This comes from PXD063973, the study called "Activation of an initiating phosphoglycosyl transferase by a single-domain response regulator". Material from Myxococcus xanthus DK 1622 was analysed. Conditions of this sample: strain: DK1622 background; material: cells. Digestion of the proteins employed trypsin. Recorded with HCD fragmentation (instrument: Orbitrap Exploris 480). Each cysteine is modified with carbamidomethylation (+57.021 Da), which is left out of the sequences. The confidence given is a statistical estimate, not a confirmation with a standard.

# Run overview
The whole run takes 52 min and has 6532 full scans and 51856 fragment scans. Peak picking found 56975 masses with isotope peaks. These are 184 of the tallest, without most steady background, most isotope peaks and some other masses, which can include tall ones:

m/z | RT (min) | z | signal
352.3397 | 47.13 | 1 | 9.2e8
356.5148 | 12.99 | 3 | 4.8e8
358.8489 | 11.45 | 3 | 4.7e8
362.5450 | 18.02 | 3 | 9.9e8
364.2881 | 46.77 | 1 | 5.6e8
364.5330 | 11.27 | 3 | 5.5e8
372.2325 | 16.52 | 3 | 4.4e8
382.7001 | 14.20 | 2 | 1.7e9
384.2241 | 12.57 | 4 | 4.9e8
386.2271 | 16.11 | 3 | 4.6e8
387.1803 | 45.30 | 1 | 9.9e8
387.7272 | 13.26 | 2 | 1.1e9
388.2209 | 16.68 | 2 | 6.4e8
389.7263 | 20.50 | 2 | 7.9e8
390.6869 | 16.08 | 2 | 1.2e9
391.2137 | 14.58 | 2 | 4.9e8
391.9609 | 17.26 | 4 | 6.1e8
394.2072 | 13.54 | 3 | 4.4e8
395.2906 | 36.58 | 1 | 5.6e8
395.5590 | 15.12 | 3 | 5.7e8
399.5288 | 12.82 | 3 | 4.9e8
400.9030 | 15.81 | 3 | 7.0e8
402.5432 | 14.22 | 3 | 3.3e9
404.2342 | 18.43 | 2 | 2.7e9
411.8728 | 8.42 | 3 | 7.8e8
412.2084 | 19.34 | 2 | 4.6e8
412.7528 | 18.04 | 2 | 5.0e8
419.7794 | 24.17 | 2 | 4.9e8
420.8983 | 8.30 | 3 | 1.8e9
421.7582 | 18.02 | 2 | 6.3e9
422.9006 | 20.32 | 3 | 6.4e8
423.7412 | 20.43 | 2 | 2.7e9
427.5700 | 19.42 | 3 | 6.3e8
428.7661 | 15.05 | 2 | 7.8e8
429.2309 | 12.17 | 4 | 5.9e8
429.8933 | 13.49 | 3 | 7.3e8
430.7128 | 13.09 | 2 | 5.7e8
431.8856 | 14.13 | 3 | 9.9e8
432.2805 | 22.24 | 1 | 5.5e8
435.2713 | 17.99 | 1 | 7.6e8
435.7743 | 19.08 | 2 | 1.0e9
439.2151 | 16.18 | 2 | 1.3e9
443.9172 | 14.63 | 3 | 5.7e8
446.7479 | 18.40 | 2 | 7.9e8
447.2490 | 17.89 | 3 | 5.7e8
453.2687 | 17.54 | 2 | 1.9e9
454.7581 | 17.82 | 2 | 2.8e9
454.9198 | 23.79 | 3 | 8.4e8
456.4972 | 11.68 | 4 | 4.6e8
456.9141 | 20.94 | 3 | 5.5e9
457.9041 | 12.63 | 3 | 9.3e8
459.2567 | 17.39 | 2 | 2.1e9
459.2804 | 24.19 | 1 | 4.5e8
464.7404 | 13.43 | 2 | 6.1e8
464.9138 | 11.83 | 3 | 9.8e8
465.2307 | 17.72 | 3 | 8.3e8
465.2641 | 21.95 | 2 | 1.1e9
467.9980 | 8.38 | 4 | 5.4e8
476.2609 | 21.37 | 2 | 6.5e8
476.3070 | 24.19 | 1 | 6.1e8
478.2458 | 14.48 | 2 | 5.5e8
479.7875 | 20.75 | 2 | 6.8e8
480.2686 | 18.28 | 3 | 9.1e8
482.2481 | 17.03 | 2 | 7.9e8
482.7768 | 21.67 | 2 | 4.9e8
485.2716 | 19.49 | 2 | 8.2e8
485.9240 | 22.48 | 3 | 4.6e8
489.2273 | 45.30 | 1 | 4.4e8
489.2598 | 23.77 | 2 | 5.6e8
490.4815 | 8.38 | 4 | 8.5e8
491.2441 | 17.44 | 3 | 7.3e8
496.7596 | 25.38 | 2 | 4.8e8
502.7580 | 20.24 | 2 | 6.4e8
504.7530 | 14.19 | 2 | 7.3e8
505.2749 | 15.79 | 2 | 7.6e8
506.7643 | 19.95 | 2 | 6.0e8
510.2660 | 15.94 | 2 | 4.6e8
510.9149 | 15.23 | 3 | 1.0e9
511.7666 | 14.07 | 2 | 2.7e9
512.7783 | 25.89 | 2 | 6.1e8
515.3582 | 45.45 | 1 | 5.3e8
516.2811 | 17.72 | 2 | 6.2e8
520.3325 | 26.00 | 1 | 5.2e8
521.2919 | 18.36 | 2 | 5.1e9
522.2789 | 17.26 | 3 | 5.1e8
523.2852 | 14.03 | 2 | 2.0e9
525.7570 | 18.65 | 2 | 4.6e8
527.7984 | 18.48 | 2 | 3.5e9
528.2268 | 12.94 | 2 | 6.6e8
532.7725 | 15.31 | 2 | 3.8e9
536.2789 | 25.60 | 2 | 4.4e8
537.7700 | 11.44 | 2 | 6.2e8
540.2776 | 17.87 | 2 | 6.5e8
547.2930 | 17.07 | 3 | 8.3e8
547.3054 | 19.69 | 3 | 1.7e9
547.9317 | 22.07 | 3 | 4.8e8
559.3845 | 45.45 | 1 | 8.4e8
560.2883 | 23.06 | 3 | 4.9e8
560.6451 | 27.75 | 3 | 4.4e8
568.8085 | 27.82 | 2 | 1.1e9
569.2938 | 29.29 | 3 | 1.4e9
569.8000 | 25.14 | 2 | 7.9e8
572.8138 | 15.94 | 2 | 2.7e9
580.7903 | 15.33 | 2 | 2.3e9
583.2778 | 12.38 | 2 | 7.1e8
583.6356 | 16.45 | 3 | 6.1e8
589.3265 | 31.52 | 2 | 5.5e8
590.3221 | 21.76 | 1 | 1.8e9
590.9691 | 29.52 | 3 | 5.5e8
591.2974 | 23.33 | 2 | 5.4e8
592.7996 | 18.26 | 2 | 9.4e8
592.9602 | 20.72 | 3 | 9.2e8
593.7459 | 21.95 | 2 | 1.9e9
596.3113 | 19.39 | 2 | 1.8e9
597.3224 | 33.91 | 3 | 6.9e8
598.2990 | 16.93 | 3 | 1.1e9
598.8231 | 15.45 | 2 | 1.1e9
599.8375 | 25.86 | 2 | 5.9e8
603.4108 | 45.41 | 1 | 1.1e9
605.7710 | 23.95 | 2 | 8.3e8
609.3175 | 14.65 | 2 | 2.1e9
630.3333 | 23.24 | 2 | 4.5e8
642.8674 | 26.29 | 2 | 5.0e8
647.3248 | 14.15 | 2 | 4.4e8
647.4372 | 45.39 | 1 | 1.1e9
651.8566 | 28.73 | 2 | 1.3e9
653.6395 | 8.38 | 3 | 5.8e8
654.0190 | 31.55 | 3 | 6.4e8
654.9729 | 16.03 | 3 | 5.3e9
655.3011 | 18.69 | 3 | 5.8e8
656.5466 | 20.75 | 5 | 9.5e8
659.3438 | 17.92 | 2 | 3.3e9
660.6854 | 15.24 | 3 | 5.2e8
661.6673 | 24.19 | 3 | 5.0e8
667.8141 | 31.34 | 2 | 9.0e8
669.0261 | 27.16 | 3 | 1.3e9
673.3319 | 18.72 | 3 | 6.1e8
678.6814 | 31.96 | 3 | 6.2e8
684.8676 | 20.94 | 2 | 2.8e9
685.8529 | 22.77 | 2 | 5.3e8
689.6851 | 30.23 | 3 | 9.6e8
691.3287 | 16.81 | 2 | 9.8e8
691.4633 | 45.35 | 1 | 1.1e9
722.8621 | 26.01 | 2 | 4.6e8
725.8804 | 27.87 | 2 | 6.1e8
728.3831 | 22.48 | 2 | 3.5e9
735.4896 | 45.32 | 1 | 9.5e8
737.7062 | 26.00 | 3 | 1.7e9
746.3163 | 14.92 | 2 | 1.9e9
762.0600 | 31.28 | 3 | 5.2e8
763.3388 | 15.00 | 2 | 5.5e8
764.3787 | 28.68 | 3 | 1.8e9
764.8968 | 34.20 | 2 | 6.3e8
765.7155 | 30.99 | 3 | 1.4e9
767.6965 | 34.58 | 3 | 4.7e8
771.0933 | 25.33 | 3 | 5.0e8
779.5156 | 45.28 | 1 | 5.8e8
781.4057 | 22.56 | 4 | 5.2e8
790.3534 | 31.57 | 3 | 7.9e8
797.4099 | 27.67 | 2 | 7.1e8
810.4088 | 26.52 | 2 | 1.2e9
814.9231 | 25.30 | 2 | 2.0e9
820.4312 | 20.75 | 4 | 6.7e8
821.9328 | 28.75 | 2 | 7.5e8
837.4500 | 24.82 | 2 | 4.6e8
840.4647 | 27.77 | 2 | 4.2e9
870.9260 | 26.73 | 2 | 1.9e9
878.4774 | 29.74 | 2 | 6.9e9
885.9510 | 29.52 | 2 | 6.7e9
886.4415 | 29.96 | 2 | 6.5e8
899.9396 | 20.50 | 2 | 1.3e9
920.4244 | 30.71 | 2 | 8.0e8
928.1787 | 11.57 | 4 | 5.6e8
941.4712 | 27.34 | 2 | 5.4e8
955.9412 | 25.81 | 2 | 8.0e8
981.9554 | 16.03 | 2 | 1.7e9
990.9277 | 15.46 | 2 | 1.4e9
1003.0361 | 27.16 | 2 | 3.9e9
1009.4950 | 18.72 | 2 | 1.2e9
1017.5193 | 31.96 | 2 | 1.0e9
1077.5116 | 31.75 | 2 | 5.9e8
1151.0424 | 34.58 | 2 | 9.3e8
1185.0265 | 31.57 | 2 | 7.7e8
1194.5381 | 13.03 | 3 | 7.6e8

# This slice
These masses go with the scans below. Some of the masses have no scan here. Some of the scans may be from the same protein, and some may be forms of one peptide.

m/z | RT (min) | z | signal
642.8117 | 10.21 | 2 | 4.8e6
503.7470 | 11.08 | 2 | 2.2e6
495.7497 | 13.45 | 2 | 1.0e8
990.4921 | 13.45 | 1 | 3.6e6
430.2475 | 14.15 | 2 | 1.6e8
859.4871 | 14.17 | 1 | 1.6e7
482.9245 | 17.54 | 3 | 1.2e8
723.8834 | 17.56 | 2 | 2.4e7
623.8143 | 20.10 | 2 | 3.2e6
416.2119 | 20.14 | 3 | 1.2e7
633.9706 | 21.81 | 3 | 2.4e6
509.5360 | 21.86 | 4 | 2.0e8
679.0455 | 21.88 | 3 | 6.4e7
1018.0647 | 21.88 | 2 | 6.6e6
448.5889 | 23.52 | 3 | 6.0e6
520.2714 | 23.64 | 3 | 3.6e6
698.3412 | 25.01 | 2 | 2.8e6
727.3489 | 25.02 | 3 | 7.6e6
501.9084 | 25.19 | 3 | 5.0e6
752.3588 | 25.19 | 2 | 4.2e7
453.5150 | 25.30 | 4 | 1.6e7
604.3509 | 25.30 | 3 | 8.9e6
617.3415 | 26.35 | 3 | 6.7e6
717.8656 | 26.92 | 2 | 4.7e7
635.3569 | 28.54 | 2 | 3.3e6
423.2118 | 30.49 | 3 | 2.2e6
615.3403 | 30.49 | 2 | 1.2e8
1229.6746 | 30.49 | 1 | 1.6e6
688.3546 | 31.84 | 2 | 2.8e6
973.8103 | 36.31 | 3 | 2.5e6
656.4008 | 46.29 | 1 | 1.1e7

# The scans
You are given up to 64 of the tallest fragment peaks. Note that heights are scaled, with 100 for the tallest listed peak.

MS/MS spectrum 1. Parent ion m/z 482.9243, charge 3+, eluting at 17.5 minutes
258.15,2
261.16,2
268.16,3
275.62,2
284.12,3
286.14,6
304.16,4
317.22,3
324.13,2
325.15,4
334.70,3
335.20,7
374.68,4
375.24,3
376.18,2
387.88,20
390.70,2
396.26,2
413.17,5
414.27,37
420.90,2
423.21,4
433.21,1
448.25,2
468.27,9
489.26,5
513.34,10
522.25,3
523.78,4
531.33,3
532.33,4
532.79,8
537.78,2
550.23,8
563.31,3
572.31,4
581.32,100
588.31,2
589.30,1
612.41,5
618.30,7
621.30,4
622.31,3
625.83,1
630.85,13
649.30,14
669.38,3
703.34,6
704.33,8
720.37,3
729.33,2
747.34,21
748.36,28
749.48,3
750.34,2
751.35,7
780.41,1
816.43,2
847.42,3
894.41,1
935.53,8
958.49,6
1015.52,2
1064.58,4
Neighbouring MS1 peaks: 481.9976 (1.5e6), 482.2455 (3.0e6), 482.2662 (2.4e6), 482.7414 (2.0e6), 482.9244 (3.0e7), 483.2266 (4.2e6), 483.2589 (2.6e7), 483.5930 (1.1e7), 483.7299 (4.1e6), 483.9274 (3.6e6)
Identified fragments: y3 +LGK = 317.22 | y4 +P = 414.27 | y5 +V = 513.34 | y6 +V = 612.41 | y7++ +H = 375.24 | y9 +GE = 935.53 | y9++ = 468.27 | y10 +E = 1064.58 | y10++ = 532.79 | y11++ +P = 581.32 | y11+++ = 387.88 | y12++ +V = 630.85 | y12+++ = 420.90 | b3 +GEV = 286.14 | y4-H2O = 396.26 | y10-H2O++ = 523.78 | y11-H2O++ = 572.31 | a3 = 258.15 | int(PLG) = 268.16 | int(PEG) = 284.12 | int(GEH) = 324.13 | int(PEGE) = 413.17 | int(PEGEH) = 550.23 | int(PEGEHV) = 649.30
Top hit: GEVPEGEHVVPLGK
Estimated confidence: high, 99%
From: Pyruvate dehydrogenase complex, E1 component, pyruvate dehydrogenase, beta subunit (pdhB, Q1D8Y7)

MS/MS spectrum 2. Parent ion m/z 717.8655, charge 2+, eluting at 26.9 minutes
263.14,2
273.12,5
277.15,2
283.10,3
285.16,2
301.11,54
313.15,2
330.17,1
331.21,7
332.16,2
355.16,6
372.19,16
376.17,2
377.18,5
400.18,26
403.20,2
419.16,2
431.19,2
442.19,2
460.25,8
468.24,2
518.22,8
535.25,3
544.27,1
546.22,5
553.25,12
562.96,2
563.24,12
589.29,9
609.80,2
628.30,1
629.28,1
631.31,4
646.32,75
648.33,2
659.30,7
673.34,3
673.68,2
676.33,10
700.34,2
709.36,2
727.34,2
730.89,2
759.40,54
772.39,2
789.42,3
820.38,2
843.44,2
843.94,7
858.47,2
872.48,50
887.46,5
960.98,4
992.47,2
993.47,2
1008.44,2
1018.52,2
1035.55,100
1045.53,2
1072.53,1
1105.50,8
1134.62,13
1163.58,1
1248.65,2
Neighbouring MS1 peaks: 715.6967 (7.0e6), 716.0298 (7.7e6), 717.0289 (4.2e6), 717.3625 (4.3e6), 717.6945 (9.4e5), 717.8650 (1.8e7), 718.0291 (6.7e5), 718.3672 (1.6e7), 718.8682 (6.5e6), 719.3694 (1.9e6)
Identified fragments: y3 +VGR = 331.21 | y4 +E = 460.25 | y5 +E = 589.29 | y6 +G = 646.32 | y7 +I = 759.40 | y8 +L = 872.48 | y9 +Y = 1035.55 | y10 +V = 1134.62 | y11 +N = 1248.65 | b3 +DAN = 301.11 | b4 +V = 400.18 | b5 +Y = 563.24 | b6 +L = 676.33 | b7 +I = 789.42 | y6-H2O = 628.30 | y6-NH3 = 629.28 | y9-NH3 = 1018.52 | b3-H2O = 283.10 | b5-NH3 = 546.22 | b6-NH3 = 659.30 | b7-NH3 = 772.39 | a3 = 273.12 | a4 = 372.19 | a5 = 535.25 | a6 = 648.33 | precursor-NH3++ = 709.36 | int(VY) = 263.14 | int(YL) = 277.15 | int(ANV) = 285.16 | int(NVY) = 377.18
Top hit: DANVYLIGEEVGR
Estimated confidence: high, 99%
From: Pyruvate dehydrogenase complex, E1 component, pyruvate dehydrogenase, beta subunit (pdhB, Q1D8Y7)

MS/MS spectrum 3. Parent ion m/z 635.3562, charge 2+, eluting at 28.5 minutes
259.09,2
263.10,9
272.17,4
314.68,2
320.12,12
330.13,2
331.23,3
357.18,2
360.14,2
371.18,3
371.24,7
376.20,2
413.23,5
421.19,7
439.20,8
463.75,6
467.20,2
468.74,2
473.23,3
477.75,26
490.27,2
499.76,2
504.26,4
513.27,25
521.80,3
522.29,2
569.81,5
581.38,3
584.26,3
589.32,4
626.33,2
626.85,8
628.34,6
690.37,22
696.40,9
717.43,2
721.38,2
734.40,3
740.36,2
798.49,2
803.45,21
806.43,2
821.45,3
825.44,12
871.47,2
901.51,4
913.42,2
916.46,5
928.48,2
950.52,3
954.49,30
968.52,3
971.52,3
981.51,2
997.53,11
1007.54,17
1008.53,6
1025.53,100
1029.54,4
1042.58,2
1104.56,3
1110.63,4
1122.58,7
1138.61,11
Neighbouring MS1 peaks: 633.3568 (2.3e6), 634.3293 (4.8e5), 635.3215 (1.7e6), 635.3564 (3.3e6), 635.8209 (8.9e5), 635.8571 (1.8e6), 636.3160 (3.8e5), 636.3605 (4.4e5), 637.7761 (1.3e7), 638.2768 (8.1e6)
Identified fragments: b3 +TLR = 371.24 | b5 +PL = 581.38 | b6 +D = 696.40 | b7 +E = 825.44 | b7++ = 413.23 | b8 +E = 954.49 | b8++ = 477.75 | b9 +A = 1025.53 | b9++ = 513.27 | b10 +I = 1138.61 | b10++ = 569.81 | b8-H2O++ = 468.74 | b9-H2O++ = 504.26 | a9 = 997.53 | precursor-NH3++ = 626.85 | int(EE) = 259.09 | int(EEA) = 330.13 | int(PLDEE) = 584.26
Top hit: TLRPLDEEAIL
Estimated confidence: high, 99%
From: Pyruvate dehydrogenase complex, E1 component, pyruvate dehydrogenase, beta subunit (pdhB, Q1D8Y7)

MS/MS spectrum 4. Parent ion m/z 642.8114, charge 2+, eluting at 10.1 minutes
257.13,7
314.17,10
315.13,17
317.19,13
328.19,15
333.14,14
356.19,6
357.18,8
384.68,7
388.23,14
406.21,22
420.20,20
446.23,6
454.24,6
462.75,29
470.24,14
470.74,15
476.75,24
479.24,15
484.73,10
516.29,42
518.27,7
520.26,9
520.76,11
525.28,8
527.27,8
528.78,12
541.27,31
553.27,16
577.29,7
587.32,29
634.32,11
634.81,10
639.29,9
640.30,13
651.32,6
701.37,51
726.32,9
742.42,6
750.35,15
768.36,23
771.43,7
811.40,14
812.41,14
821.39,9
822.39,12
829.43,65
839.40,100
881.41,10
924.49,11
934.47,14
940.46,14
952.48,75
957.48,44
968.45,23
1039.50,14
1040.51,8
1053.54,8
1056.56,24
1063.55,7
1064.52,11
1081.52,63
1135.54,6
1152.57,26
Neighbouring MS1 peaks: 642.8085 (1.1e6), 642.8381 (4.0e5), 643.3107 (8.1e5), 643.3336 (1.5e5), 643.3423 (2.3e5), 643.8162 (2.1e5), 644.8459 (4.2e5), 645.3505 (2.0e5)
Identified fragments: y3 +EAN = 333.14 | y4 +L = 446.23 | b5 = 553.27 | b6 +S = 640.30 | b7 +Q = 768.36 | b7++ = 384.68 | b8 +A = 839.40 | b8++ = 420.20 | b9 +L = 952.48 | b9++ = 476.75 | b10 +E = 1081.52 | b10++ = 541.27 | b11 +A = 1152.57 | y3-H2O = 315.13 | b7-H2O = 750.35 | b8-H2O = 821.39 | b8-NH3 = 822.39 | b9-H2O = 934.47 | b10-NH3 = 1064.52 | b11-NH3 = 1135.54 | a8 = 811.40 | a9 = 924.49 | int(ALE) = 314.17 | a8 iso1 = 812.41
Top hit: LSSQHSQALEAN
Estimated confidence: high, 99%
From: Pyruvate dehydrogenase complex, E1 component, pyruvate dehydrogenase, beta subunit (pdhB, Q1D8Y7)

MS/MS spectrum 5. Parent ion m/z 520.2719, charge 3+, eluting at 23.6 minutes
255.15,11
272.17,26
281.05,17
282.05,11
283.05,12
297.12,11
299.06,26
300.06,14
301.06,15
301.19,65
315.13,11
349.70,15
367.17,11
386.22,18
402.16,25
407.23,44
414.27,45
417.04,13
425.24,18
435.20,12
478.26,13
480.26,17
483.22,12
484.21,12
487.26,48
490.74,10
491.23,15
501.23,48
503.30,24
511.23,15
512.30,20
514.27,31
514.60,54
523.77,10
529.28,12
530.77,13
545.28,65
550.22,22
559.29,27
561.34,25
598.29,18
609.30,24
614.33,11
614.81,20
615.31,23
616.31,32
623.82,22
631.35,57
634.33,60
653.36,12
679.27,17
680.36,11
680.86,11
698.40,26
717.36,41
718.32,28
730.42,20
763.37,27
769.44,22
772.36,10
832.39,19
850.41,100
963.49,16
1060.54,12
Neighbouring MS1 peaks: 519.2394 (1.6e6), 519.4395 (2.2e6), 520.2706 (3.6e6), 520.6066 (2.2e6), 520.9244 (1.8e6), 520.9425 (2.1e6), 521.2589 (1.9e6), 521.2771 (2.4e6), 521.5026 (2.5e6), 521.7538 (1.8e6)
Identified fragments: y4 = 414.27 | y5 +F = 561.34 | y6 +H = 698.40 | y6++ = 349.70 | y7 +A = 769.44 | y9++ +NY = 523.77 | y10++ +A = 559.29 | y11++ +E = 623.82 | y12++ +L = 680.36 | y11-H2O++ = 614.81 | b6-H2O = 609.30 | b7-H2O = 772.36 | b9-H2O++ = 490.74 | precursor-H2O+++ = 514.27 | int(EAN-H2O) = 297.12 | int(EAN) = 315.13 | precursor-H2O+++ iso1 = 514.60 | y11-H2O++ iso1 = 615.31 | y12++ iso1 = 680.86
Top hit: QALEANYAHFPGLK
Estimated confidence: high, 99%
From: Pyruvate dehydrogenase complex, E1 component, pyruvate dehydrogenase, beta subunit (pdhB, Q1D8Y7)

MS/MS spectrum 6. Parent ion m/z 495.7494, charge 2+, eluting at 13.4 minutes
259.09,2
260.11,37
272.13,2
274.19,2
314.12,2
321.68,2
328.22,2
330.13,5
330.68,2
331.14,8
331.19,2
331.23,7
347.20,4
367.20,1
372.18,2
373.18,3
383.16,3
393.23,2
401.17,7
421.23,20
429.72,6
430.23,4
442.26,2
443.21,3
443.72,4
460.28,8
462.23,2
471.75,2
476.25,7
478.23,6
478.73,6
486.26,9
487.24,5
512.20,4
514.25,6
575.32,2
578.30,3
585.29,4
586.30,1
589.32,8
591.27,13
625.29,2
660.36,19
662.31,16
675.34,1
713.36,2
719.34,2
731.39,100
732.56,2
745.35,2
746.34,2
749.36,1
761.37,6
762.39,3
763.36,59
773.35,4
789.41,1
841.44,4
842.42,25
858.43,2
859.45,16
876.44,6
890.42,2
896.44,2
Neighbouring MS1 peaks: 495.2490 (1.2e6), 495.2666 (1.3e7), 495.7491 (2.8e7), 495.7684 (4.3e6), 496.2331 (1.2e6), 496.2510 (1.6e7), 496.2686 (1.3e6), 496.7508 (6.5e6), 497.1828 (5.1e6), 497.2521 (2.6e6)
Identified fragments: y3 +LAK = 331.23 | y4 +E = 460.28 | y5 +E = 589.32 | y6 +A = 660.36 | y6++ = 330.68 | y7 +A = 731.39 | y8 +Q = 859.45 | y8++ = 430.23 | b2 +MQ = 260.11 | b3 +A = 331.14 | b7 = 773.35 | y4-H2O = 442.26 | y6-H2O++ = 321.68 | y8-H2O = 841.44 | y8-NH3 = 842.42 | y8-H2O++ = 421.23 | b3-NH3 = 314.12 | int(EE) = 259.09 | int(AAE) = 272.13 | int(AEE) = 330.13 | int(EEL) = 372.18 | int(AAEE) = 401.17 | int(AEEL) = 443.21
Top hit: MQAAEELAK
Estimated confidence: high, 99%
From: Pyruvate dehydrogenase complex, E1 component, pyruvate dehydrogenase, beta subunit (pdhB, Q1D8Y7)

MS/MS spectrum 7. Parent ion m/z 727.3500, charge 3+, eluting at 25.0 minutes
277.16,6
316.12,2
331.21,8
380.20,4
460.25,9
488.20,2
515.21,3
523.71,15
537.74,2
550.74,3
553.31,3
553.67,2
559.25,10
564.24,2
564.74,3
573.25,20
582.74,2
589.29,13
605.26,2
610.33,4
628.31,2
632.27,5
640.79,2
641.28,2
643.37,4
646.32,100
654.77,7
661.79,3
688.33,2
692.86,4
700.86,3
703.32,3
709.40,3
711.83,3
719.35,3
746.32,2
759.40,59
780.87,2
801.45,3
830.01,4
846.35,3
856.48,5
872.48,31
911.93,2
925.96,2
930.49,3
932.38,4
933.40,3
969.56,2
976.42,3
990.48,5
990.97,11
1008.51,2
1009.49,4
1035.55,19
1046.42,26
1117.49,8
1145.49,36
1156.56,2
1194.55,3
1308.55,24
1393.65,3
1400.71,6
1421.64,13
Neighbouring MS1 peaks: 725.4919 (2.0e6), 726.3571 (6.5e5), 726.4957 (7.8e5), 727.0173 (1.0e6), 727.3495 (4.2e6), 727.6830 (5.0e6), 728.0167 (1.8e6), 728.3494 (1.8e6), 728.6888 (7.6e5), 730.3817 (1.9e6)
Against scan 2, the neutral mass is about 745.31 Da heavier. The peaks in common include that scan's y3, y4, y5, y6, y7, y8 and y9. Moved by the same mass: scan 2's b3 to 1046.42 (b9 here), b4 to 1145.49 (b10 here), b5 to 1308.55 (b11 here), b6 to 1421.64 (b12 here).
Identified fragments: y3 +VGR = 331.21 | y4 +E = 460.25 | y5 +E = 589.29 | y6 +G = 646.32 | y7 +I = 759.40 | y7++ = 380.20 | y8 +L = 872.48 | y9 +Y = 1035.55 | y16++ = 925.96 | y17++ +E = 990.48 | b8 = 932.38 | b9 +N = 1046.42 | b9++ = 523.71 | b10 +V = 1145.49 | b10++ = 573.25 | b11 +Y = 1308.55 | b11++ = 654.77 | b12 +L = 1421.64 | y6-H2O = 628.31 | b10-H2O++ = 564.24 | b10-NH3++ = 564.74 | a10 = 1117.49 | a12 = 1393.65 | int(YL) = 277.16 | int(GEE) = 316.12
Top hit: AEEMERDANVYLIGEEVGR
Estimated confidence: high, 99%
From: Pyruvate dehydrogenase complex, E1 component, pyruvate dehydrogenase, beta subunit (pdhB, Q1D8Y7)

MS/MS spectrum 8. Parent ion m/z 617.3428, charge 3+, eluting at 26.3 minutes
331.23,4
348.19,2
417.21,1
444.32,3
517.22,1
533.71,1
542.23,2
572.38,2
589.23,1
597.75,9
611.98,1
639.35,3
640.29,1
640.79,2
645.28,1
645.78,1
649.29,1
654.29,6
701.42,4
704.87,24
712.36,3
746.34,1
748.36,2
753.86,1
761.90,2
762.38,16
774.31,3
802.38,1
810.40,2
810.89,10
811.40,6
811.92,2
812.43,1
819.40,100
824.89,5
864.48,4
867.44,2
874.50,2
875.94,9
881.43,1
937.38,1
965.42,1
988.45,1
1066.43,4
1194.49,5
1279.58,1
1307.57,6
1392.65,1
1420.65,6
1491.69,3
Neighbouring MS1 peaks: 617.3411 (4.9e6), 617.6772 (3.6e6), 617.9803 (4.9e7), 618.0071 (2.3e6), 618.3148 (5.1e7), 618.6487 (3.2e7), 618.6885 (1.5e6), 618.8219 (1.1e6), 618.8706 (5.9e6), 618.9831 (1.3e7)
Identified fragments: b3 +LYA = 348.19 | b8 = 874.50 | b13++ = 712.36 | b14++ +V = 761.90
Top hit: LYAIKGEVPEGEHVVPL
Estimated confidence: very low, 30%
Other possibilities: anything else (medium, 70%)
From: Pyruvate dehydrogenase complex, E1 component, pyruvate dehydrogenase, beta subunit (pdhB, Q1D8Y7), if the peptide is right

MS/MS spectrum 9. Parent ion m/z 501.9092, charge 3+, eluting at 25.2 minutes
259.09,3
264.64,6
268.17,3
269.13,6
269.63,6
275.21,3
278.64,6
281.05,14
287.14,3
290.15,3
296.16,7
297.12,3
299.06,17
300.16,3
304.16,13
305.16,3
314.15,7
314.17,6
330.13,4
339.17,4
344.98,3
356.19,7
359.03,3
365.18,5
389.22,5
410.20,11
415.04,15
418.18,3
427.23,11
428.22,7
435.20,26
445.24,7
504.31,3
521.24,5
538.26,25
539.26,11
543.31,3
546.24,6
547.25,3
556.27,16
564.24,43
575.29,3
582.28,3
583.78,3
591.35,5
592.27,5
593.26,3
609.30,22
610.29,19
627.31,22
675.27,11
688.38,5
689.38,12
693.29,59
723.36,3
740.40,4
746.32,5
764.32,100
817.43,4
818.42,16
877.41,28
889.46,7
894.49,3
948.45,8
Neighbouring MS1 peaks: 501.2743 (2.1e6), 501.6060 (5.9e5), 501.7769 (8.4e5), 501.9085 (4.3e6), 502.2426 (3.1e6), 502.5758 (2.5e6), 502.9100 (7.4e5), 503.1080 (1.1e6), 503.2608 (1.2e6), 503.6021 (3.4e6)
Identified fragments: y2 +ER = 304.16 | y3 +M = 435.20 | y4 +E = 564.24 | y5 +E = 693.29 | y6 +A = 764.32 | y7 +L = 877.41 | y8 +A = 948.45 | b3 +EAL = 314.17 | b4 +N = 428.22 | b5 +Q = 556.27 | b6 +A = 627.31 | y2-NH3 = 287.14 | y3-NH3 = 418.18 | y4-H2O = 546.24 | y5-H2O = 675.27 | y6-H2O = 746.32 | b3-H2O = 296.16 | b4-H2O = 410.20 | b5-H2O = 538.26 | b6-H2O = 609.30 | b6-NH3 = 610.29 | b7-NH3 = 723.36 | int(EE) = 259.09 | int(AEE) = 330.13 | int(LNQ) = 356.19 | int(ALNQ) = 427.23
Top hit: EALNQALAEEMER
Estimated confidence: high, 99%
From: Pyruvate dehydrogenase complex, E1 component, pyruvate dehydrogenase, beta subunit (pdhB, Q1D8Y7)

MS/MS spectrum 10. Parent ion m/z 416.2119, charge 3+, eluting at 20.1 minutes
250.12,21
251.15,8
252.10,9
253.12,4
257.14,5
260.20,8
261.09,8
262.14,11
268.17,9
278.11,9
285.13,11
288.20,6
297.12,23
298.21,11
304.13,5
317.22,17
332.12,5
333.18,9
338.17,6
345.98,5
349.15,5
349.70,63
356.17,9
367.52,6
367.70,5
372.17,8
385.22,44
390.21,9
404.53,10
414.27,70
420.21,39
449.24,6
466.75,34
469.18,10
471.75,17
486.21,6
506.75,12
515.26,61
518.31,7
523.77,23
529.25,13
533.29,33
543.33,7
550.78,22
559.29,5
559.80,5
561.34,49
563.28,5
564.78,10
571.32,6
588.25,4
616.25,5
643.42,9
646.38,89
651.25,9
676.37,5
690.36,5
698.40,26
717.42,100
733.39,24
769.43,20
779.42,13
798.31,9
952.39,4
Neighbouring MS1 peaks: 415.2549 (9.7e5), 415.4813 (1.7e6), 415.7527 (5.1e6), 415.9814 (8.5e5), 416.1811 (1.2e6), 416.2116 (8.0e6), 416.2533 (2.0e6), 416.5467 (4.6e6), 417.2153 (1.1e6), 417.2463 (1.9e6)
Against scan 5, this peptide measures about 312.18 Da lighter. The peaks in common include scan 5's y4, y5, y6, y6++, y7, y9++ and y10++.
Identified fragments: y2 +LK = 260.20 | y3 +G = 317.22 | y4 +P = 414.27 | y5 +F = 561.34 | y6 +H = 698.40 | y6++ = 349.70 | y7 +A = 769.43 | y7++ = 385.22 | y8++ +Y = 466.75 | y9++ +N = 523.77 | y10++ +A = 559.29 | y9-NH3++ = 515.26 | y10-NH3++ = 550.78 | b3-H2O = 297.12 | int(NY-CO) = 250.12 | int(HF-CO) = 257.14 | int(PGL) = 268.17 | int(NY) = 278.11 | int(HF) = 285.13 | int(ANY) = 349.15 | int(AHF) = 356.17 | int(YAH) = 372.17 | int(NYAH) = 486.21 | y10++ iso1 = 559.80
Top hit: EANYAHFPGLK
Estimated confidence: high, 99%
From: Pyruvate dehydrogenase complex, E1 component, pyruvate dehydrogenase, beta subunit (pdhB, Q1D8Y7)

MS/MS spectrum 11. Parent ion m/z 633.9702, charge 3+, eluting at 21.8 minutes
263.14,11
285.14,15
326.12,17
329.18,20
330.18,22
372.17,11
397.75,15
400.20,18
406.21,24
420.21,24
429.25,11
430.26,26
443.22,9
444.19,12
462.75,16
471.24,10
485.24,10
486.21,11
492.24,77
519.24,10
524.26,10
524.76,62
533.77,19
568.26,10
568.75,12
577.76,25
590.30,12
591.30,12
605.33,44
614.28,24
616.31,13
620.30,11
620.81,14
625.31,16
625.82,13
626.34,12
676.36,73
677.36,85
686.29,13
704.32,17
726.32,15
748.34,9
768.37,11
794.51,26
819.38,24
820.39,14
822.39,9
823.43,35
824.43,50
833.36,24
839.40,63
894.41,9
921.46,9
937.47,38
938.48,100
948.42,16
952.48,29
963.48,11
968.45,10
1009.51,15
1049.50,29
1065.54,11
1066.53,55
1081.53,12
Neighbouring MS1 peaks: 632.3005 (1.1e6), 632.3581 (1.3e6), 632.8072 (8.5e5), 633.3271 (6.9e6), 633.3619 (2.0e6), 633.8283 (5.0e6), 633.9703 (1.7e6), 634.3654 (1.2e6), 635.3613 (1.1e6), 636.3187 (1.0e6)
Against scan 4, the neutral mass is about 615.28 Da heavier. Recurring here: that scan's b7, b8, b8++, b9 and b10. Moved by the same mass: that scan's y3 to 948.42 (y8 here).
Identified fragments: y2 +FP = 263.14 | y3 +H = 400.20 | y4 +A = 471.24 | y6 +NY = 748.34 | y7 +A = 819.38 | y8 +E = 948.42 | b7 = 768.37 | b8 +A = 839.40 | b8++ = 420.21 | b9 +L = 952.48 | b10 +E = 1081.53
Top hit: LSSQHSQALEANYAHFP
Estimated confidence: high, 99%
From: Pyruvate dehydrogenase complex, E1 component, pyruvate dehydrogenase, beta subunit (pdhB, Q1D8Y7)

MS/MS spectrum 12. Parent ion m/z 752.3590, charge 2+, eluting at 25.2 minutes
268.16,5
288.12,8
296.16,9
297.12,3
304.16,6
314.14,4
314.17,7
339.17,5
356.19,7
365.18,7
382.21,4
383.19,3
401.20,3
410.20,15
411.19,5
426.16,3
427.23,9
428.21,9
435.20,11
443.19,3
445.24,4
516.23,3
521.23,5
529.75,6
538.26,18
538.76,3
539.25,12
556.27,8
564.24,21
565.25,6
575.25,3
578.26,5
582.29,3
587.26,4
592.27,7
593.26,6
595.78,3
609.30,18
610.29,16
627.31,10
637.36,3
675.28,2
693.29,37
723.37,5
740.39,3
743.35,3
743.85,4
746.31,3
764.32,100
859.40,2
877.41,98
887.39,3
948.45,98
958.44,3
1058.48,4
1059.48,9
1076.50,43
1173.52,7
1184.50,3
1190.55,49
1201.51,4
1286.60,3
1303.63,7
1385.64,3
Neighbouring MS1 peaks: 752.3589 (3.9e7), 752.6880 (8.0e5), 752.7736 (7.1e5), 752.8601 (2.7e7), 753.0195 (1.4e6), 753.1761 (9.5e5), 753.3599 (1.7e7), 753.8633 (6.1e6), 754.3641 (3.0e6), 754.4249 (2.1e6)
The same neutral mass as scan 9, at another charge and at about the same time. Shared peaks include scan 9's b6, y2, y3, y4, y5, y6, y7 and y8.
Identified fragments: y2 +ER = 304.16 | y3 +M = 435.20 | y4 +E = 564.24 | y5 +E = 693.29 | y6 +A = 764.32 | y7 +L = 877.41 | y8 +A = 948.45 | y9 +Q = 1076.50 | y9++ = 538.76 | y10 +N = 1190.55 | y10++ = 595.78 | y11 +L = 1303.63 | b3 +EAL = 314.17 | b4 +N = 428.21 | b5 +Q = 556.27 | b6 +A = 627.31 | b7 +L = 740.39 | y5-H2O = 675.28 | y6-H2O = 746.31 | y7-H2O = 859.40 | y9-NH3 = 1059.48 | y9-H2O++ = 529.75 | y10-NH3 = 1173.52 | y10-NH3++ = 587.26 | y11-NH3 = 1286.60 | b3-H2O = 296.16 | b4-H2O = 410.20 | b4-NH3 = 411.19 | b5-H2O = 538.26 | b6-H2O = 609.30 | b6-NH3 = 610.29 | b7-NH3 = 723.37 | precursor-H2O++ = 743.35 | precursor-NH3++ = 743.85 | int(LNQ) = 356.19 | int(ALNQ) = 427.23
Top hit: EALNQALAEEMER
Estimated confidence: high, 99%
From: Pyruvate dehydrogenase complex, E1 component, pyruvate dehydrogenase, beta subunit (pdhB, Q1D8Y7)

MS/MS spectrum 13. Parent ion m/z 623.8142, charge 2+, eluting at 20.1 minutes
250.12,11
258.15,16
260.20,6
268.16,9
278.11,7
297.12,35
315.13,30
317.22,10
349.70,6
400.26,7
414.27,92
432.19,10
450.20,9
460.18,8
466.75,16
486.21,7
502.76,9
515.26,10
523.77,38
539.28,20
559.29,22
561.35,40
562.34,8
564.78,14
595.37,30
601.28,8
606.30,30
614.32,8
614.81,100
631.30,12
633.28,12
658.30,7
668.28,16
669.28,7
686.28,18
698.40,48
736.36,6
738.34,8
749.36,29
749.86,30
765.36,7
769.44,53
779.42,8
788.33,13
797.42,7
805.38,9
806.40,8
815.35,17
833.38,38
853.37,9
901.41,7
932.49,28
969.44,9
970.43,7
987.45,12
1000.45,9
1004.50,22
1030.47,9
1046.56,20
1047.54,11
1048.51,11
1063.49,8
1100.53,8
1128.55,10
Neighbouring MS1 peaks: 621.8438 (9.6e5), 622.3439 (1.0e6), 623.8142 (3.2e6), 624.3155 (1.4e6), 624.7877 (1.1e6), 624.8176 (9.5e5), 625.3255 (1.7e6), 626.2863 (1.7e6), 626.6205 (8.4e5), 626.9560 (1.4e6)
The same neutral mass as scan 10, at another charge and at about the same time. Recurring here: scan 10's y4, y5, y6, y6++, y7, y8++, y9++ and y10++.
Identified fragments: y2 +LK = 260.20 | y3 +G = 317.22 | y4 +P = 414.27 | y5 +F = 561.35 | y6 +H = 698.40 | y6++ = 349.70 | y7 +A = 769.44 | y8 +Y = 932.49 | y8++ = 466.75 | y9++ +N = 523.77 | y10++ +A = 559.29 | b3 +EAN = 315.13 | b10 = 1100.53 | y9-NH3++ = 515.26 | b3-H2O = 297.12 | b4-H2O = 460.18 | b6-H2O = 668.28 | b7-H2O = 815.35 | precursor-H2O++ = 614.81 | int(NY-CO) = 250.12 | int(PGL) = 268.16 | int(NY) = 278.11 | int(NYAH) = 486.21
Top hit: EANYAHFPGLK
Estimated confidence: high, 99%
From: Pyruvate dehydrogenase complex, E1 component, pyruvate dehydrogenase, beta subunit (pdhB, Q1D8Y7)

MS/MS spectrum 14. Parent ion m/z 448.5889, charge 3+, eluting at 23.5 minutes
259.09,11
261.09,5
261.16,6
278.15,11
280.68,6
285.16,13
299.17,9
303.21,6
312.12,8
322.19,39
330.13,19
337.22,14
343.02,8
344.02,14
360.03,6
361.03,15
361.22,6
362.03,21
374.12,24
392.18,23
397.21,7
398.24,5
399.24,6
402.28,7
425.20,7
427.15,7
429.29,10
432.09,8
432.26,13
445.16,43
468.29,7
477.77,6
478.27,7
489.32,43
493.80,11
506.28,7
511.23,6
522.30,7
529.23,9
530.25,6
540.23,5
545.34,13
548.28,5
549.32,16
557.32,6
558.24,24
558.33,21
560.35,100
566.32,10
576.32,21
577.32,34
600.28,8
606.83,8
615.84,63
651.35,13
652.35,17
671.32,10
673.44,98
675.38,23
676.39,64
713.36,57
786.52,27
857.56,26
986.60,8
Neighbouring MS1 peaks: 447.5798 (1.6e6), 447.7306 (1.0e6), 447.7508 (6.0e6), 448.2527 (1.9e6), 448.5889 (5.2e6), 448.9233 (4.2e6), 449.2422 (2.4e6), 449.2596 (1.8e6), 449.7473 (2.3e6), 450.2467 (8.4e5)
Identified fragments: y2 +RK = 303.21 | y3 +V = 402.28 | y4 +S = 489.32 | y5 +A = 560.35 | y5++ = 280.68 | y6 +L = 673.44 | y6++ = 337.22 | y7 +I = 786.52 | y8 +A = 857.56 | y8++ = 429.29 | y9 +E = 986.60 | y9++ = 493.80 | y10++ +E = 558.33 | y11++ +D = 615.84 | b5 = 558.24 | b6 +I = 671.32 | y10-H2O++ = 549.32 | y11-H2O++ = 606.83 | b5-H2O = 540.23 | a5 = 530.25 | int(EE) = 259.09 | int(EEA-H2O) = 312.12 | int(EEA) = 330.13 | int(DEE) = 374.12 | int(DEEA) = 445.16
Top hit: LDEEAILASVRK
Estimated confidence: high, 99%
From: Pyruvate dehydrogenase complex, E1 component, pyruvate dehydrogenase, beta subunit (pdhB, Q1D8Y7)

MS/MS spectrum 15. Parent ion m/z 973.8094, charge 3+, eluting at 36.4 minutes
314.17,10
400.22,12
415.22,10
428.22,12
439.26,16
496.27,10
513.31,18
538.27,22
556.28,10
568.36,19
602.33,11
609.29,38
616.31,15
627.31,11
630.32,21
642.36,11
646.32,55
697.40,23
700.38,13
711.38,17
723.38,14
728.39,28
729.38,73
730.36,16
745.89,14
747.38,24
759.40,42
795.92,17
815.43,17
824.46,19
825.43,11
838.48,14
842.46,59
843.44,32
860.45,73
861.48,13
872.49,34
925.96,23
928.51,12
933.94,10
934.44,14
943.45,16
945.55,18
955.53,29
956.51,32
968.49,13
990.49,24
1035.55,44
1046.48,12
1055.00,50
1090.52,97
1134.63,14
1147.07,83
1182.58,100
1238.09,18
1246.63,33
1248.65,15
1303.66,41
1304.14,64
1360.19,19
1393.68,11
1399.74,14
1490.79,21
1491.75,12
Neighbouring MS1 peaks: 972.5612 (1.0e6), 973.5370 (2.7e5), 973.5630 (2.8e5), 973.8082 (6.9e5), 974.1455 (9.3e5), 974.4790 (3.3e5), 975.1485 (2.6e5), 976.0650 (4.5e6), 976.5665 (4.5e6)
Compared with scan 7, the neutral mass is about 739.38 Da heavier. Recurring here: that scan's y6, y7, y8, y9, y16++ and y17++.
Identified fragments: y6 = 646.32 | y7 +I = 759.40 | y8 +L = 872.49 | y9 +Y = 1035.55 | y10 +V = 1134.63 | y11 +N = 1248.65 | y14++ +RDA = 795.92 | y15++ +E = 860.45 | y16++ +M = 925.96 | y17++ +E = 990.49 | y18++ +E = 1055.00 | y19++ +A = 1090.52 | y20++ +L = 1147.07 | y21++ +A = 1182.58 | y22++ +Q = 1246.63 | y23++ +N = 1303.66 | y24++ +L = 1360.19 | b3 +EAL = 314.17 | b4 +N = 428.22 | b5 +Q = 556.28 | b6 +A = 627.31 | y11-NH3++ = 616.31 | y18-NH3++ = 1046.48 | y22-NH3++ = 1238.09 | b5-H2O = 538.27 | b6-H2O = 609.29 | b7-NH3 = 723.38 | b17-H2O++ = 933.94 | b17-NH3++ = 934.44 | a4 = 400.22
Top hit: EALNQALAEEMERDANVYLIGEEVGR
Estimated confidence: high, 99%
From: Pyruvate dehydrogenase complex, E1 component, pyruvate dehydrogenase, beta subunit (pdhB, Q1D8Y7)

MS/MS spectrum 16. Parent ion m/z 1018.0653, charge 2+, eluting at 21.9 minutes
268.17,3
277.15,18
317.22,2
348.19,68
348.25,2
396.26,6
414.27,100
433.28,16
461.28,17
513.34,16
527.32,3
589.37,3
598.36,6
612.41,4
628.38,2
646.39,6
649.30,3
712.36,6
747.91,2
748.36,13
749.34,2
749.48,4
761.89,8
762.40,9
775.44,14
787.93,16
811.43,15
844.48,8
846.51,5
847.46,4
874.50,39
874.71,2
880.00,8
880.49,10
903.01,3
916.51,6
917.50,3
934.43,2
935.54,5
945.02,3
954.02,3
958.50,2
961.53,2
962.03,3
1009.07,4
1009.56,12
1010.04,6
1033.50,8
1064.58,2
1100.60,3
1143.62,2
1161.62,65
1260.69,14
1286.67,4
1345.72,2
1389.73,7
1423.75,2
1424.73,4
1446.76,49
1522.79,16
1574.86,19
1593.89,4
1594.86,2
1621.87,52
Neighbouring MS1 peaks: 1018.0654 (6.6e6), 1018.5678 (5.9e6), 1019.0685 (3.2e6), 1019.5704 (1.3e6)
Against scan 1, the neutral mass is about 588.36 Da heavier. The peaks in common include scan 1's y3, y4, y5, y6, y9 and y10. Moved by the same mass: that scan's b3 to 874.50 (b8 here).
Identified fragments: y3 +LGK = 317.22 | y4 +P = 414.27 | y5 +V = 513.34 | y6 +V = 612.41 | y7 +H = 749.48 | y9 +GE = 935.54 | y10 +E = 1064.58 | y11 +P = 1161.62 | y12 +V = 1260.69 | y13 +E = 1389.73 | y14 +G = 1446.76 | y15 +K = 1574.86 | y15++ = 787.93 | y16++ +I = 844.48 | y17++ +A = 880.00 | y18++ +Y = 961.53 | b2 +LY = 277.15 | b3 +A = 348.19 | b4 +I = 461.28 | b5 +K = 589.37 | b6 +G = 646.39 | b7 +E = 775.44 | b8 +V = 874.50 | b10 +PE = 1100.60 | b12 +GE = 1286.67 | b13 +H = 1423.75 | b13++ = 712.36 | b14 +V = 1522.79 | b14++ = 761.89 | b15 +V = 1621.87 | b15++ = 811.43 | b17++ +PL = 916.51 | b18++ +G = 945.02 | y4-H2O = 396.26 | y11-H2O = 1143.62 | b6-H2O = 628.38 | a4 = 433.28 | a8 = 846.51 | precursor-H2O++ = 1009.07 | precursor-NH3++ = 1009.56 | int(PLG) = 268.17 | y18++ iso1 = 962.03
Top hit: LYAIKGEVPEGEHVVPLGK
Estimated confidence: high, 99%
From: Pyruvate dehydrogenase complex, E1 component, pyruvate dehydrogenase, beta subunit (pdhB, Q1D8Y7)

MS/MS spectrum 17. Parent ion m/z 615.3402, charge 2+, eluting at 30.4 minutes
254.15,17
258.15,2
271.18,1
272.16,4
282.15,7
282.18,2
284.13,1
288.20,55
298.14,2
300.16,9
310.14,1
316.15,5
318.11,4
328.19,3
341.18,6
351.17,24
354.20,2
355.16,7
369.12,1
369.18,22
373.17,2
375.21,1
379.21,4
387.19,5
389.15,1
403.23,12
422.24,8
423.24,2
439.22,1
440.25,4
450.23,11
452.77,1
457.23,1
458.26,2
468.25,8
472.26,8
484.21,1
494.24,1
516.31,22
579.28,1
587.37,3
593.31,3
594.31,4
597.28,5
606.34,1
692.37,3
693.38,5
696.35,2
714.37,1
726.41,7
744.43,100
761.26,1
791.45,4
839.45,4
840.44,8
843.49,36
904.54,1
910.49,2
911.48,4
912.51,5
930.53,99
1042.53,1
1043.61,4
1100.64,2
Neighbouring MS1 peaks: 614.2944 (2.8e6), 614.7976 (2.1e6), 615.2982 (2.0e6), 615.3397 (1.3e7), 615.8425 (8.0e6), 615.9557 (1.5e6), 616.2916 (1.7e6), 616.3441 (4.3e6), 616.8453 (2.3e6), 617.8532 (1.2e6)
Identified fragments: y2 +LR = 288.20 | y3 +D = 403.23 | y4 +L = 516.31 | y6 +EV = 744.43 | y7 +V = 843.49 | y8 +S = 930.53 | y9 +I = 1043.61 | y10 +G = 1100.64 | b3 +EGI = 300.16 | b4 +S = 387.19 | b7 +VEV = 714.37 | y2-NH3 = 271.18 | y6-H2O = 726.41 | y8-H2O = 912.51 | b3-H2O = 282.15 | b4-H2O = 369.18 | b5-H2O = 468.25 | b6-H2O = 597.28 | b7-H2O = 696.35 | a3 = 272.16 | precursor-H2O++ = 606.34 | int(GIS) = 258.15 | int(SVE-H2O) = 298.14 | int(SVE) = 316.15 | int(VEV) = 328.19
Top hit: EGISVEVLDLR
Estimated confidence: high, 99%
From: Pyruvate dehydrogenase complex, E1 component, pyruvate dehydrogenase, beta subunit (pdhB, Q1D8Y7)

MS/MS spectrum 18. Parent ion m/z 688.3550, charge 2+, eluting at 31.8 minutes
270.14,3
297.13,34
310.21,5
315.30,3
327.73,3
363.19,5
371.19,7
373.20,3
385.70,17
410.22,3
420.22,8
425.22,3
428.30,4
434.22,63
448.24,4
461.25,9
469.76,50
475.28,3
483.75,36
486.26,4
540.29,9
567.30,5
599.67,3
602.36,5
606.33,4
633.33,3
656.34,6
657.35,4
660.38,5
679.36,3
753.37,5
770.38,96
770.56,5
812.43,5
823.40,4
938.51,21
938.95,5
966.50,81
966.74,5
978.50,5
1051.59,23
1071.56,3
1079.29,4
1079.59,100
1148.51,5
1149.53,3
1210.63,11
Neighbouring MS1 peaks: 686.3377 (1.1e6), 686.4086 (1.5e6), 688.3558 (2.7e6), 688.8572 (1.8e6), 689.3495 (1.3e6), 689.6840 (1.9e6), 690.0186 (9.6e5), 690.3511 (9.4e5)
Identified fragments: y2 +MF = 297.13 | y3 +L = 410.22 | y5 +PV = 606.33 | b6 = 656.34 | b7 +N = 770.38 | b7++ = 385.70 | b8++ +P = 434.22 | b9 +V = 966.50 | b9++ = 483.75 | b10 +L = 1079.59 | b10++ = 540.29 | b11 +M = 1210.63 | a9 = 938.51 | a10 = 1051.59 | precursor-H2O++ = 679.36 | int(PVL) = 310.21
Top hit: AAIRDENPVLMF
Estimated confidence: low, 50%
Other possibilities: AAIRDENPVIMF (low, 50%)
From: Pyruvate dehydrogenase complex, E1 component, pyruvate dehydrogenase, beta subunit (pdhB, Q1D8Y7)

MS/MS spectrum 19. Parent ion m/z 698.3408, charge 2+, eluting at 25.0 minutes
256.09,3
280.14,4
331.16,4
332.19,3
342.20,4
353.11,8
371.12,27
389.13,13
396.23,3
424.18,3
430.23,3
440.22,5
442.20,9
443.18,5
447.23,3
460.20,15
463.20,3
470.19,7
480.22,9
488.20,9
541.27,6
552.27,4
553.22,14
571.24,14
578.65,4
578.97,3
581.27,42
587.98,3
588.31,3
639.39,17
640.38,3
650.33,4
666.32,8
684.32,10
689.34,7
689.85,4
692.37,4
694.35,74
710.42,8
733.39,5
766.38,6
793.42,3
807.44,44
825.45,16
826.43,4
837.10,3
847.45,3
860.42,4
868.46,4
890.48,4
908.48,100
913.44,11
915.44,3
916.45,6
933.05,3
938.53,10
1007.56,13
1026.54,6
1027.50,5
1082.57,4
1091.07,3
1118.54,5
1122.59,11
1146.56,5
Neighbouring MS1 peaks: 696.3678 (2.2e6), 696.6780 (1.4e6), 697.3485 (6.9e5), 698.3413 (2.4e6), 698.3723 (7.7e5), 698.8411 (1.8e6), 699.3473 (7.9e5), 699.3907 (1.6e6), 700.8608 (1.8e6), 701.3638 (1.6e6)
Identified fragments: y3 +W[+31.9898]SR = 480.22 | y4 +T = 581.27 | y5 +I = 694.35 | y6 +I = 807.44 | y7 +T = 908.48 | y8 +V = 1007.56 | y9 +D = 1122.59 | b4 = 389.13 | b5 +V = 488.20 | y3-NH3 = 463.20 | y7-H2O = 890.48 | b3-H2O = 256.09 | b4-H2O = 371.12 | b5-H2O = 470.19 | b6-H2O = 571.24 | b7-H2O = 684.32 | a5 = 460.20 | precursor-H2O++ = 689.34
Top hit: EGSDVTIITW[+31.9898]SR
Estimated confidence: fairly high, 85%
Other possibilities: anything else (very low, 15%)
From: Pyruvate dehydrogenase complex, E1 component, pyruvate dehydrogenase, beta subunit (pdhB, Q1D8Y7)

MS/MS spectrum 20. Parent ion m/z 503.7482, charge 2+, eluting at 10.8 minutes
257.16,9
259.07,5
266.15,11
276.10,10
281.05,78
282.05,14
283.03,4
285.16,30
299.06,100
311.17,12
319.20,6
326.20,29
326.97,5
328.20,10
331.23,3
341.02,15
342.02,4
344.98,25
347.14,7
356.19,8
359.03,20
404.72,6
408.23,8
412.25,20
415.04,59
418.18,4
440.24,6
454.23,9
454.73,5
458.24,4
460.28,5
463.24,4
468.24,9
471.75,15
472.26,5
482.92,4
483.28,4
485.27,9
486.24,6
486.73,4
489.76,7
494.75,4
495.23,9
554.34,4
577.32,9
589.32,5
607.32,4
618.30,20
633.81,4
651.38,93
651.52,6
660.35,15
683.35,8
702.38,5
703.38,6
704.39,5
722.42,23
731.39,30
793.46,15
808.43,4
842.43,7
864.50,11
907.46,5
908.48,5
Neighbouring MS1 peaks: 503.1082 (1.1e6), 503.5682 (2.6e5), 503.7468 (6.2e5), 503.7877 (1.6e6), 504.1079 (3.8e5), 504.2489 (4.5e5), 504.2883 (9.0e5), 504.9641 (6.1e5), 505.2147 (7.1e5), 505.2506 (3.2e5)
Compared with scan 6, this peptide measures about 16.00 Da heavier. Recurring here: that scan's y3, y4, y5, y6 and y7. Shifted by that mass: that scan's b2 to 276.10, b3 to 347.14.
Identified fragments: y3 +LAK = 331.23 | y4 +E = 460.28 | y5 +E = 589.32 | y6 +A = 660.35 | y7 +A = 731.39 | b2 +M[+15.9949]Q = 276.10 | b3 +A = 347.14 | b4 +A = 418.18 | y8-NH3 = 842.43 | b2-NH3 = 259.07 | precursor-CH4SO++ = 471.75 | precursor-H2O++ = 494.75 | precursor-NH3++ = 495.23
Top hit: M[+15.9949]QAAEELAK
Estimated confidence: medium, 80%
Other possibilities: anything else (very low, 20%)
From: Pyruvate dehydrogenase complex, E1 component, pyruvate dehydrogenase, beta subunit (pdhB, Q1D8Y7), if the peptide is right

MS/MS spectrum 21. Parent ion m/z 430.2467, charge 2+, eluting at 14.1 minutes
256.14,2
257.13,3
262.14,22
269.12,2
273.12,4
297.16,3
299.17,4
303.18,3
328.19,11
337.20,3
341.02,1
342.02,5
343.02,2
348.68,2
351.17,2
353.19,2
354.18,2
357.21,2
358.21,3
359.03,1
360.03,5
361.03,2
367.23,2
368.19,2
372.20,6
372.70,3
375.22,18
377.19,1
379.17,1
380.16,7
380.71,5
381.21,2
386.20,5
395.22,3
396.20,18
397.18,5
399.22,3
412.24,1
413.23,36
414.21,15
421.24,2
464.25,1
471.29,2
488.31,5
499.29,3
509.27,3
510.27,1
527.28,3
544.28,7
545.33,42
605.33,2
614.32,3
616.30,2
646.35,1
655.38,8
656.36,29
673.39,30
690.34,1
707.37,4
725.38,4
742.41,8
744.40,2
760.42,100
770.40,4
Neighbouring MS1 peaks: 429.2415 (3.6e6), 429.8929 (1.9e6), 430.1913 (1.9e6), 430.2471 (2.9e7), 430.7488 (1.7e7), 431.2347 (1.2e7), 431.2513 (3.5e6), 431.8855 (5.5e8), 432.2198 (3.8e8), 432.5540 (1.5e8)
Identified fragments: y2 +DK = 262.14 | y3 +L = 375.22 | y4 +L = 488.31 | y5 +G = 545.33 | y6 +Q = 673.39 | y6++ = 337.20 | y7 +S = 760.42 | y7++ = 380.71 | y3-H2O = 357.21 | y6-H2O = 655.38 | y6-NH3 = 656.36 | y6-H2O++ = 328.19 | y7-H2O = 742.41 | y7-NH3++ = 372.20 | b3-H2O = 297.16 | b4-H2O = 354.18 | precursor-H2O++ = 421.24 | int(SQG) = 273.12 | int(QGL) = 299.17 | int(SQGL) = 386.20 | int(GLLD) = 399.22
Top hit: VSQGLLDK
Estimated confidence: high, 99%
From: Pyruvate dehydrogenase complex, E1 component, pyruvate dehydrogenase, beta subunit (pdhB, Q1D8Y7)

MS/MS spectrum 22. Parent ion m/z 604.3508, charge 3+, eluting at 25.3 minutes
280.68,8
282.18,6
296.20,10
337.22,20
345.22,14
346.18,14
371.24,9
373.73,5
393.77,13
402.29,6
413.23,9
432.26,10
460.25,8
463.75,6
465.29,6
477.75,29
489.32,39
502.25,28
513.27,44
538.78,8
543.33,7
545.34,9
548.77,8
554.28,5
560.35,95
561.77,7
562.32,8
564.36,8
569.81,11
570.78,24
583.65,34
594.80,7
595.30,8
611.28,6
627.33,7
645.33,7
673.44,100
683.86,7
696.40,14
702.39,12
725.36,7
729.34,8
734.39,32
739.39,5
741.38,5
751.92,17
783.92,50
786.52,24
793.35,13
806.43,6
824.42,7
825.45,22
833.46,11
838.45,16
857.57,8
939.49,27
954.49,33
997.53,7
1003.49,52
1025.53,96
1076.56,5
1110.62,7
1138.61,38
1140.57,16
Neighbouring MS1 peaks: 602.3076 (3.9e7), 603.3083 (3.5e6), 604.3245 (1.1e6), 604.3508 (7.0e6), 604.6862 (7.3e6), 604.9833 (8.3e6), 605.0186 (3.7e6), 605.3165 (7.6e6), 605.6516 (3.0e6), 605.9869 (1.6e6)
Compared with scan 14, the neutral mass is about 467.29 Da heavier. Shared peaks include scan 14's y3, y4, y5, y5++, y6, y6++ and y7. Shifted by that mass: scan 14's b5 to 1025.53 (b9 here), b6 to 1138.61 (b10 here).
Identified fragments: y3 +VRK = 402.29 | y4 +S = 489.32 | y5 +A = 560.35 | y5++ = 280.68 | y6 +L = 673.44 | y6++ = 337.22 | y7 +I = 786.52 | y7++ = 393.77 | b3 +TLR = 371.24 | b6 +PLD = 696.40 | b7 +E = 825.45 | b7++ = 413.23 | b8 +E = 954.49 | b8++ = 477.75 | b9 +A = 1025.53 | b9++ = 513.27 | b10 +I = 1138.61 | b10++ = 569.81 | b5-NH3 = 564.36 | a9 = 997.53 | a10 = 1110.62
Top hit: TLRPLDEEAILASVRK
Estimated confidence: high, 99%
From: Pyruvate dehydrogenase complex, E1 component, pyruvate dehydrogenase, beta subunit (pdhB, Q1D8Y7)

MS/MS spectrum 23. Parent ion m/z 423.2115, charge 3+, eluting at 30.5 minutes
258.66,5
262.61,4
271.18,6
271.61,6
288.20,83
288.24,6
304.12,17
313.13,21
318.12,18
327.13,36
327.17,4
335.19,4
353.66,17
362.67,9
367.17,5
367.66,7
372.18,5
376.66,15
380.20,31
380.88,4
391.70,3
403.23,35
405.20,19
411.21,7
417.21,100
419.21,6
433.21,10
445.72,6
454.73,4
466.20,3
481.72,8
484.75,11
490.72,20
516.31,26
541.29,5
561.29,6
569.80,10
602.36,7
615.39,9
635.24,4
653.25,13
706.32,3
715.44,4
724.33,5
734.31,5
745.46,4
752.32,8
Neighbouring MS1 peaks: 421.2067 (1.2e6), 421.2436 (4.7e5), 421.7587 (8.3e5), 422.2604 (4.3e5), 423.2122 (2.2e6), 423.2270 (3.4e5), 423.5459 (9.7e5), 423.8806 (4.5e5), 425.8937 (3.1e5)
Compared with scan 17, this peptide measures about 37.95 Da heavier. The peaks in common include scan 17's y2, y3 and y4. Moved by the same mass: that scan's b7 to 752.32.
Identified fragments: y2 +LR = 288.20 | y3 +D = 403.23 | y4 +L = 516.31 | y4++ = 258.66 | y5 +V = 615.39 | y8++ +SVE[+37.9469] = 484.75 | y9++ +I = 541.29 | y10++ +G = 569.80 | b6 = 653.25 | b7 +V = 752.32 | y2-NH3 = 271.18 | y10-NH3++ = 561.29 | b6-H2O = 635.24 | b7-H2O = 734.31 | a7 = 724.33 | precursor-H2O+++ = 417.21
Top hit: EGISVEVLDLR and a calcium ion in place of two protons (+37.947 Da), position not fixed by the fragments
Estimated confidence: fairly high, 90%
From: Pyruvate dehydrogenase complex, E1 component, pyruvate dehydrogenase, beta subunit (pdhB, Q1D8Y7)

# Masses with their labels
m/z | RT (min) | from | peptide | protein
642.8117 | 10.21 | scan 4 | LSSQHSQALEAN | pdhB
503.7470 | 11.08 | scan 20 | M[+15.9949]QAAEELAK (uncertain) | pdhB, if the peptide is right
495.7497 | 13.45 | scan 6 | MQAAEELAK | pdhB
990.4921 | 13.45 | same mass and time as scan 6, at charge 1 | MQAAEELAK | pdhB
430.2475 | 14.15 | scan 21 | VSQGLLDK | pdhB
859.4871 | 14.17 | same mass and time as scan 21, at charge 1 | VSQGLLDK | pdhB
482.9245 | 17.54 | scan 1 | GEVPEGEHVVPLGK | pdhB
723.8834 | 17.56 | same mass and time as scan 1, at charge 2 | GEVPEGEHVVPLGK | pdhB
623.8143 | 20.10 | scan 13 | EANYAHFPGLK | pdhB
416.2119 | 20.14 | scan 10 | EANYAHFPGLK | pdhB
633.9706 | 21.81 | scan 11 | LSSQHSQALEANYAHFP | pdhB
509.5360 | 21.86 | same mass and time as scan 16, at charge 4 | LYAIKGEVPEGEHVVPLGK | pdhB
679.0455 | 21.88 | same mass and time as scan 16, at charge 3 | LYAIKGEVPEGEHVVPLGK | pdhB
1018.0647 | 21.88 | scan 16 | LYAIKGEVPEGEHVVPLGK | pdhB
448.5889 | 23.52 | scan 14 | LDEEAILASVRK | pdhB
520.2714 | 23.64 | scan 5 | QALEANYAHFPGLK | pdhB
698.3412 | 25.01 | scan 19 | EGSDVTIITW[+31.9898]SR | pdhB
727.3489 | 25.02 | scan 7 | AEEMERDANVYLIGEEVGR | pdhB
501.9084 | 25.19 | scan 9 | EALNQALAEEMER | pdhB
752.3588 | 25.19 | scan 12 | EALNQALAEEMER | pdhB
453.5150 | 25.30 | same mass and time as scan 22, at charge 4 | TLRPLDEEAILASVRK | pdhB
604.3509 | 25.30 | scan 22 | TLRPLDEEAILASVRK | pdhB
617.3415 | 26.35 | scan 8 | LYAIKGEVPEGEHVVPL (only a guess) | pdhB, if the peptide is right
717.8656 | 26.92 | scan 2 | DANVYLIGEEVGR | pdhB
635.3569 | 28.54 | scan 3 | TLRPLDEEAIL | pdhB
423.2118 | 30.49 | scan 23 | EGISVEVLDLR with a calcium ion in place of two protons (+37.947 Da); the site is not settled | pdhB
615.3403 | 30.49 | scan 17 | EGISVEVLDLR | pdhB
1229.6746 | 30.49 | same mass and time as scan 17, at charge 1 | EGISVEVLDLR | pdhB
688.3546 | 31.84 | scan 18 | AAIRDENPVLMF (I or L uncertain) | pdhB
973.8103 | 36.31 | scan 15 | EALNQALAEEMERDANVYLIGEEVGR | pdhB
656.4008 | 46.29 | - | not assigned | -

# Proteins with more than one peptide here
- Scans 1, 2, 3, 4, 5, 6, 7, 9, 10, 11, 12, 13, 14, 15, 16, 17, 18, 19, 21, 22 and 23: 18 peptides of Pyruvate dehydrogenase complex, E1 component, pyruvate dehydrogenase, beta subunit (pdhB, Q1D8Y7). These scans cover residues 8-33, 40-47, 125-144, 160-171, 176-194, 200-211 and 217-252 of its 328 residues. Scans 8 and 20 may belong here too.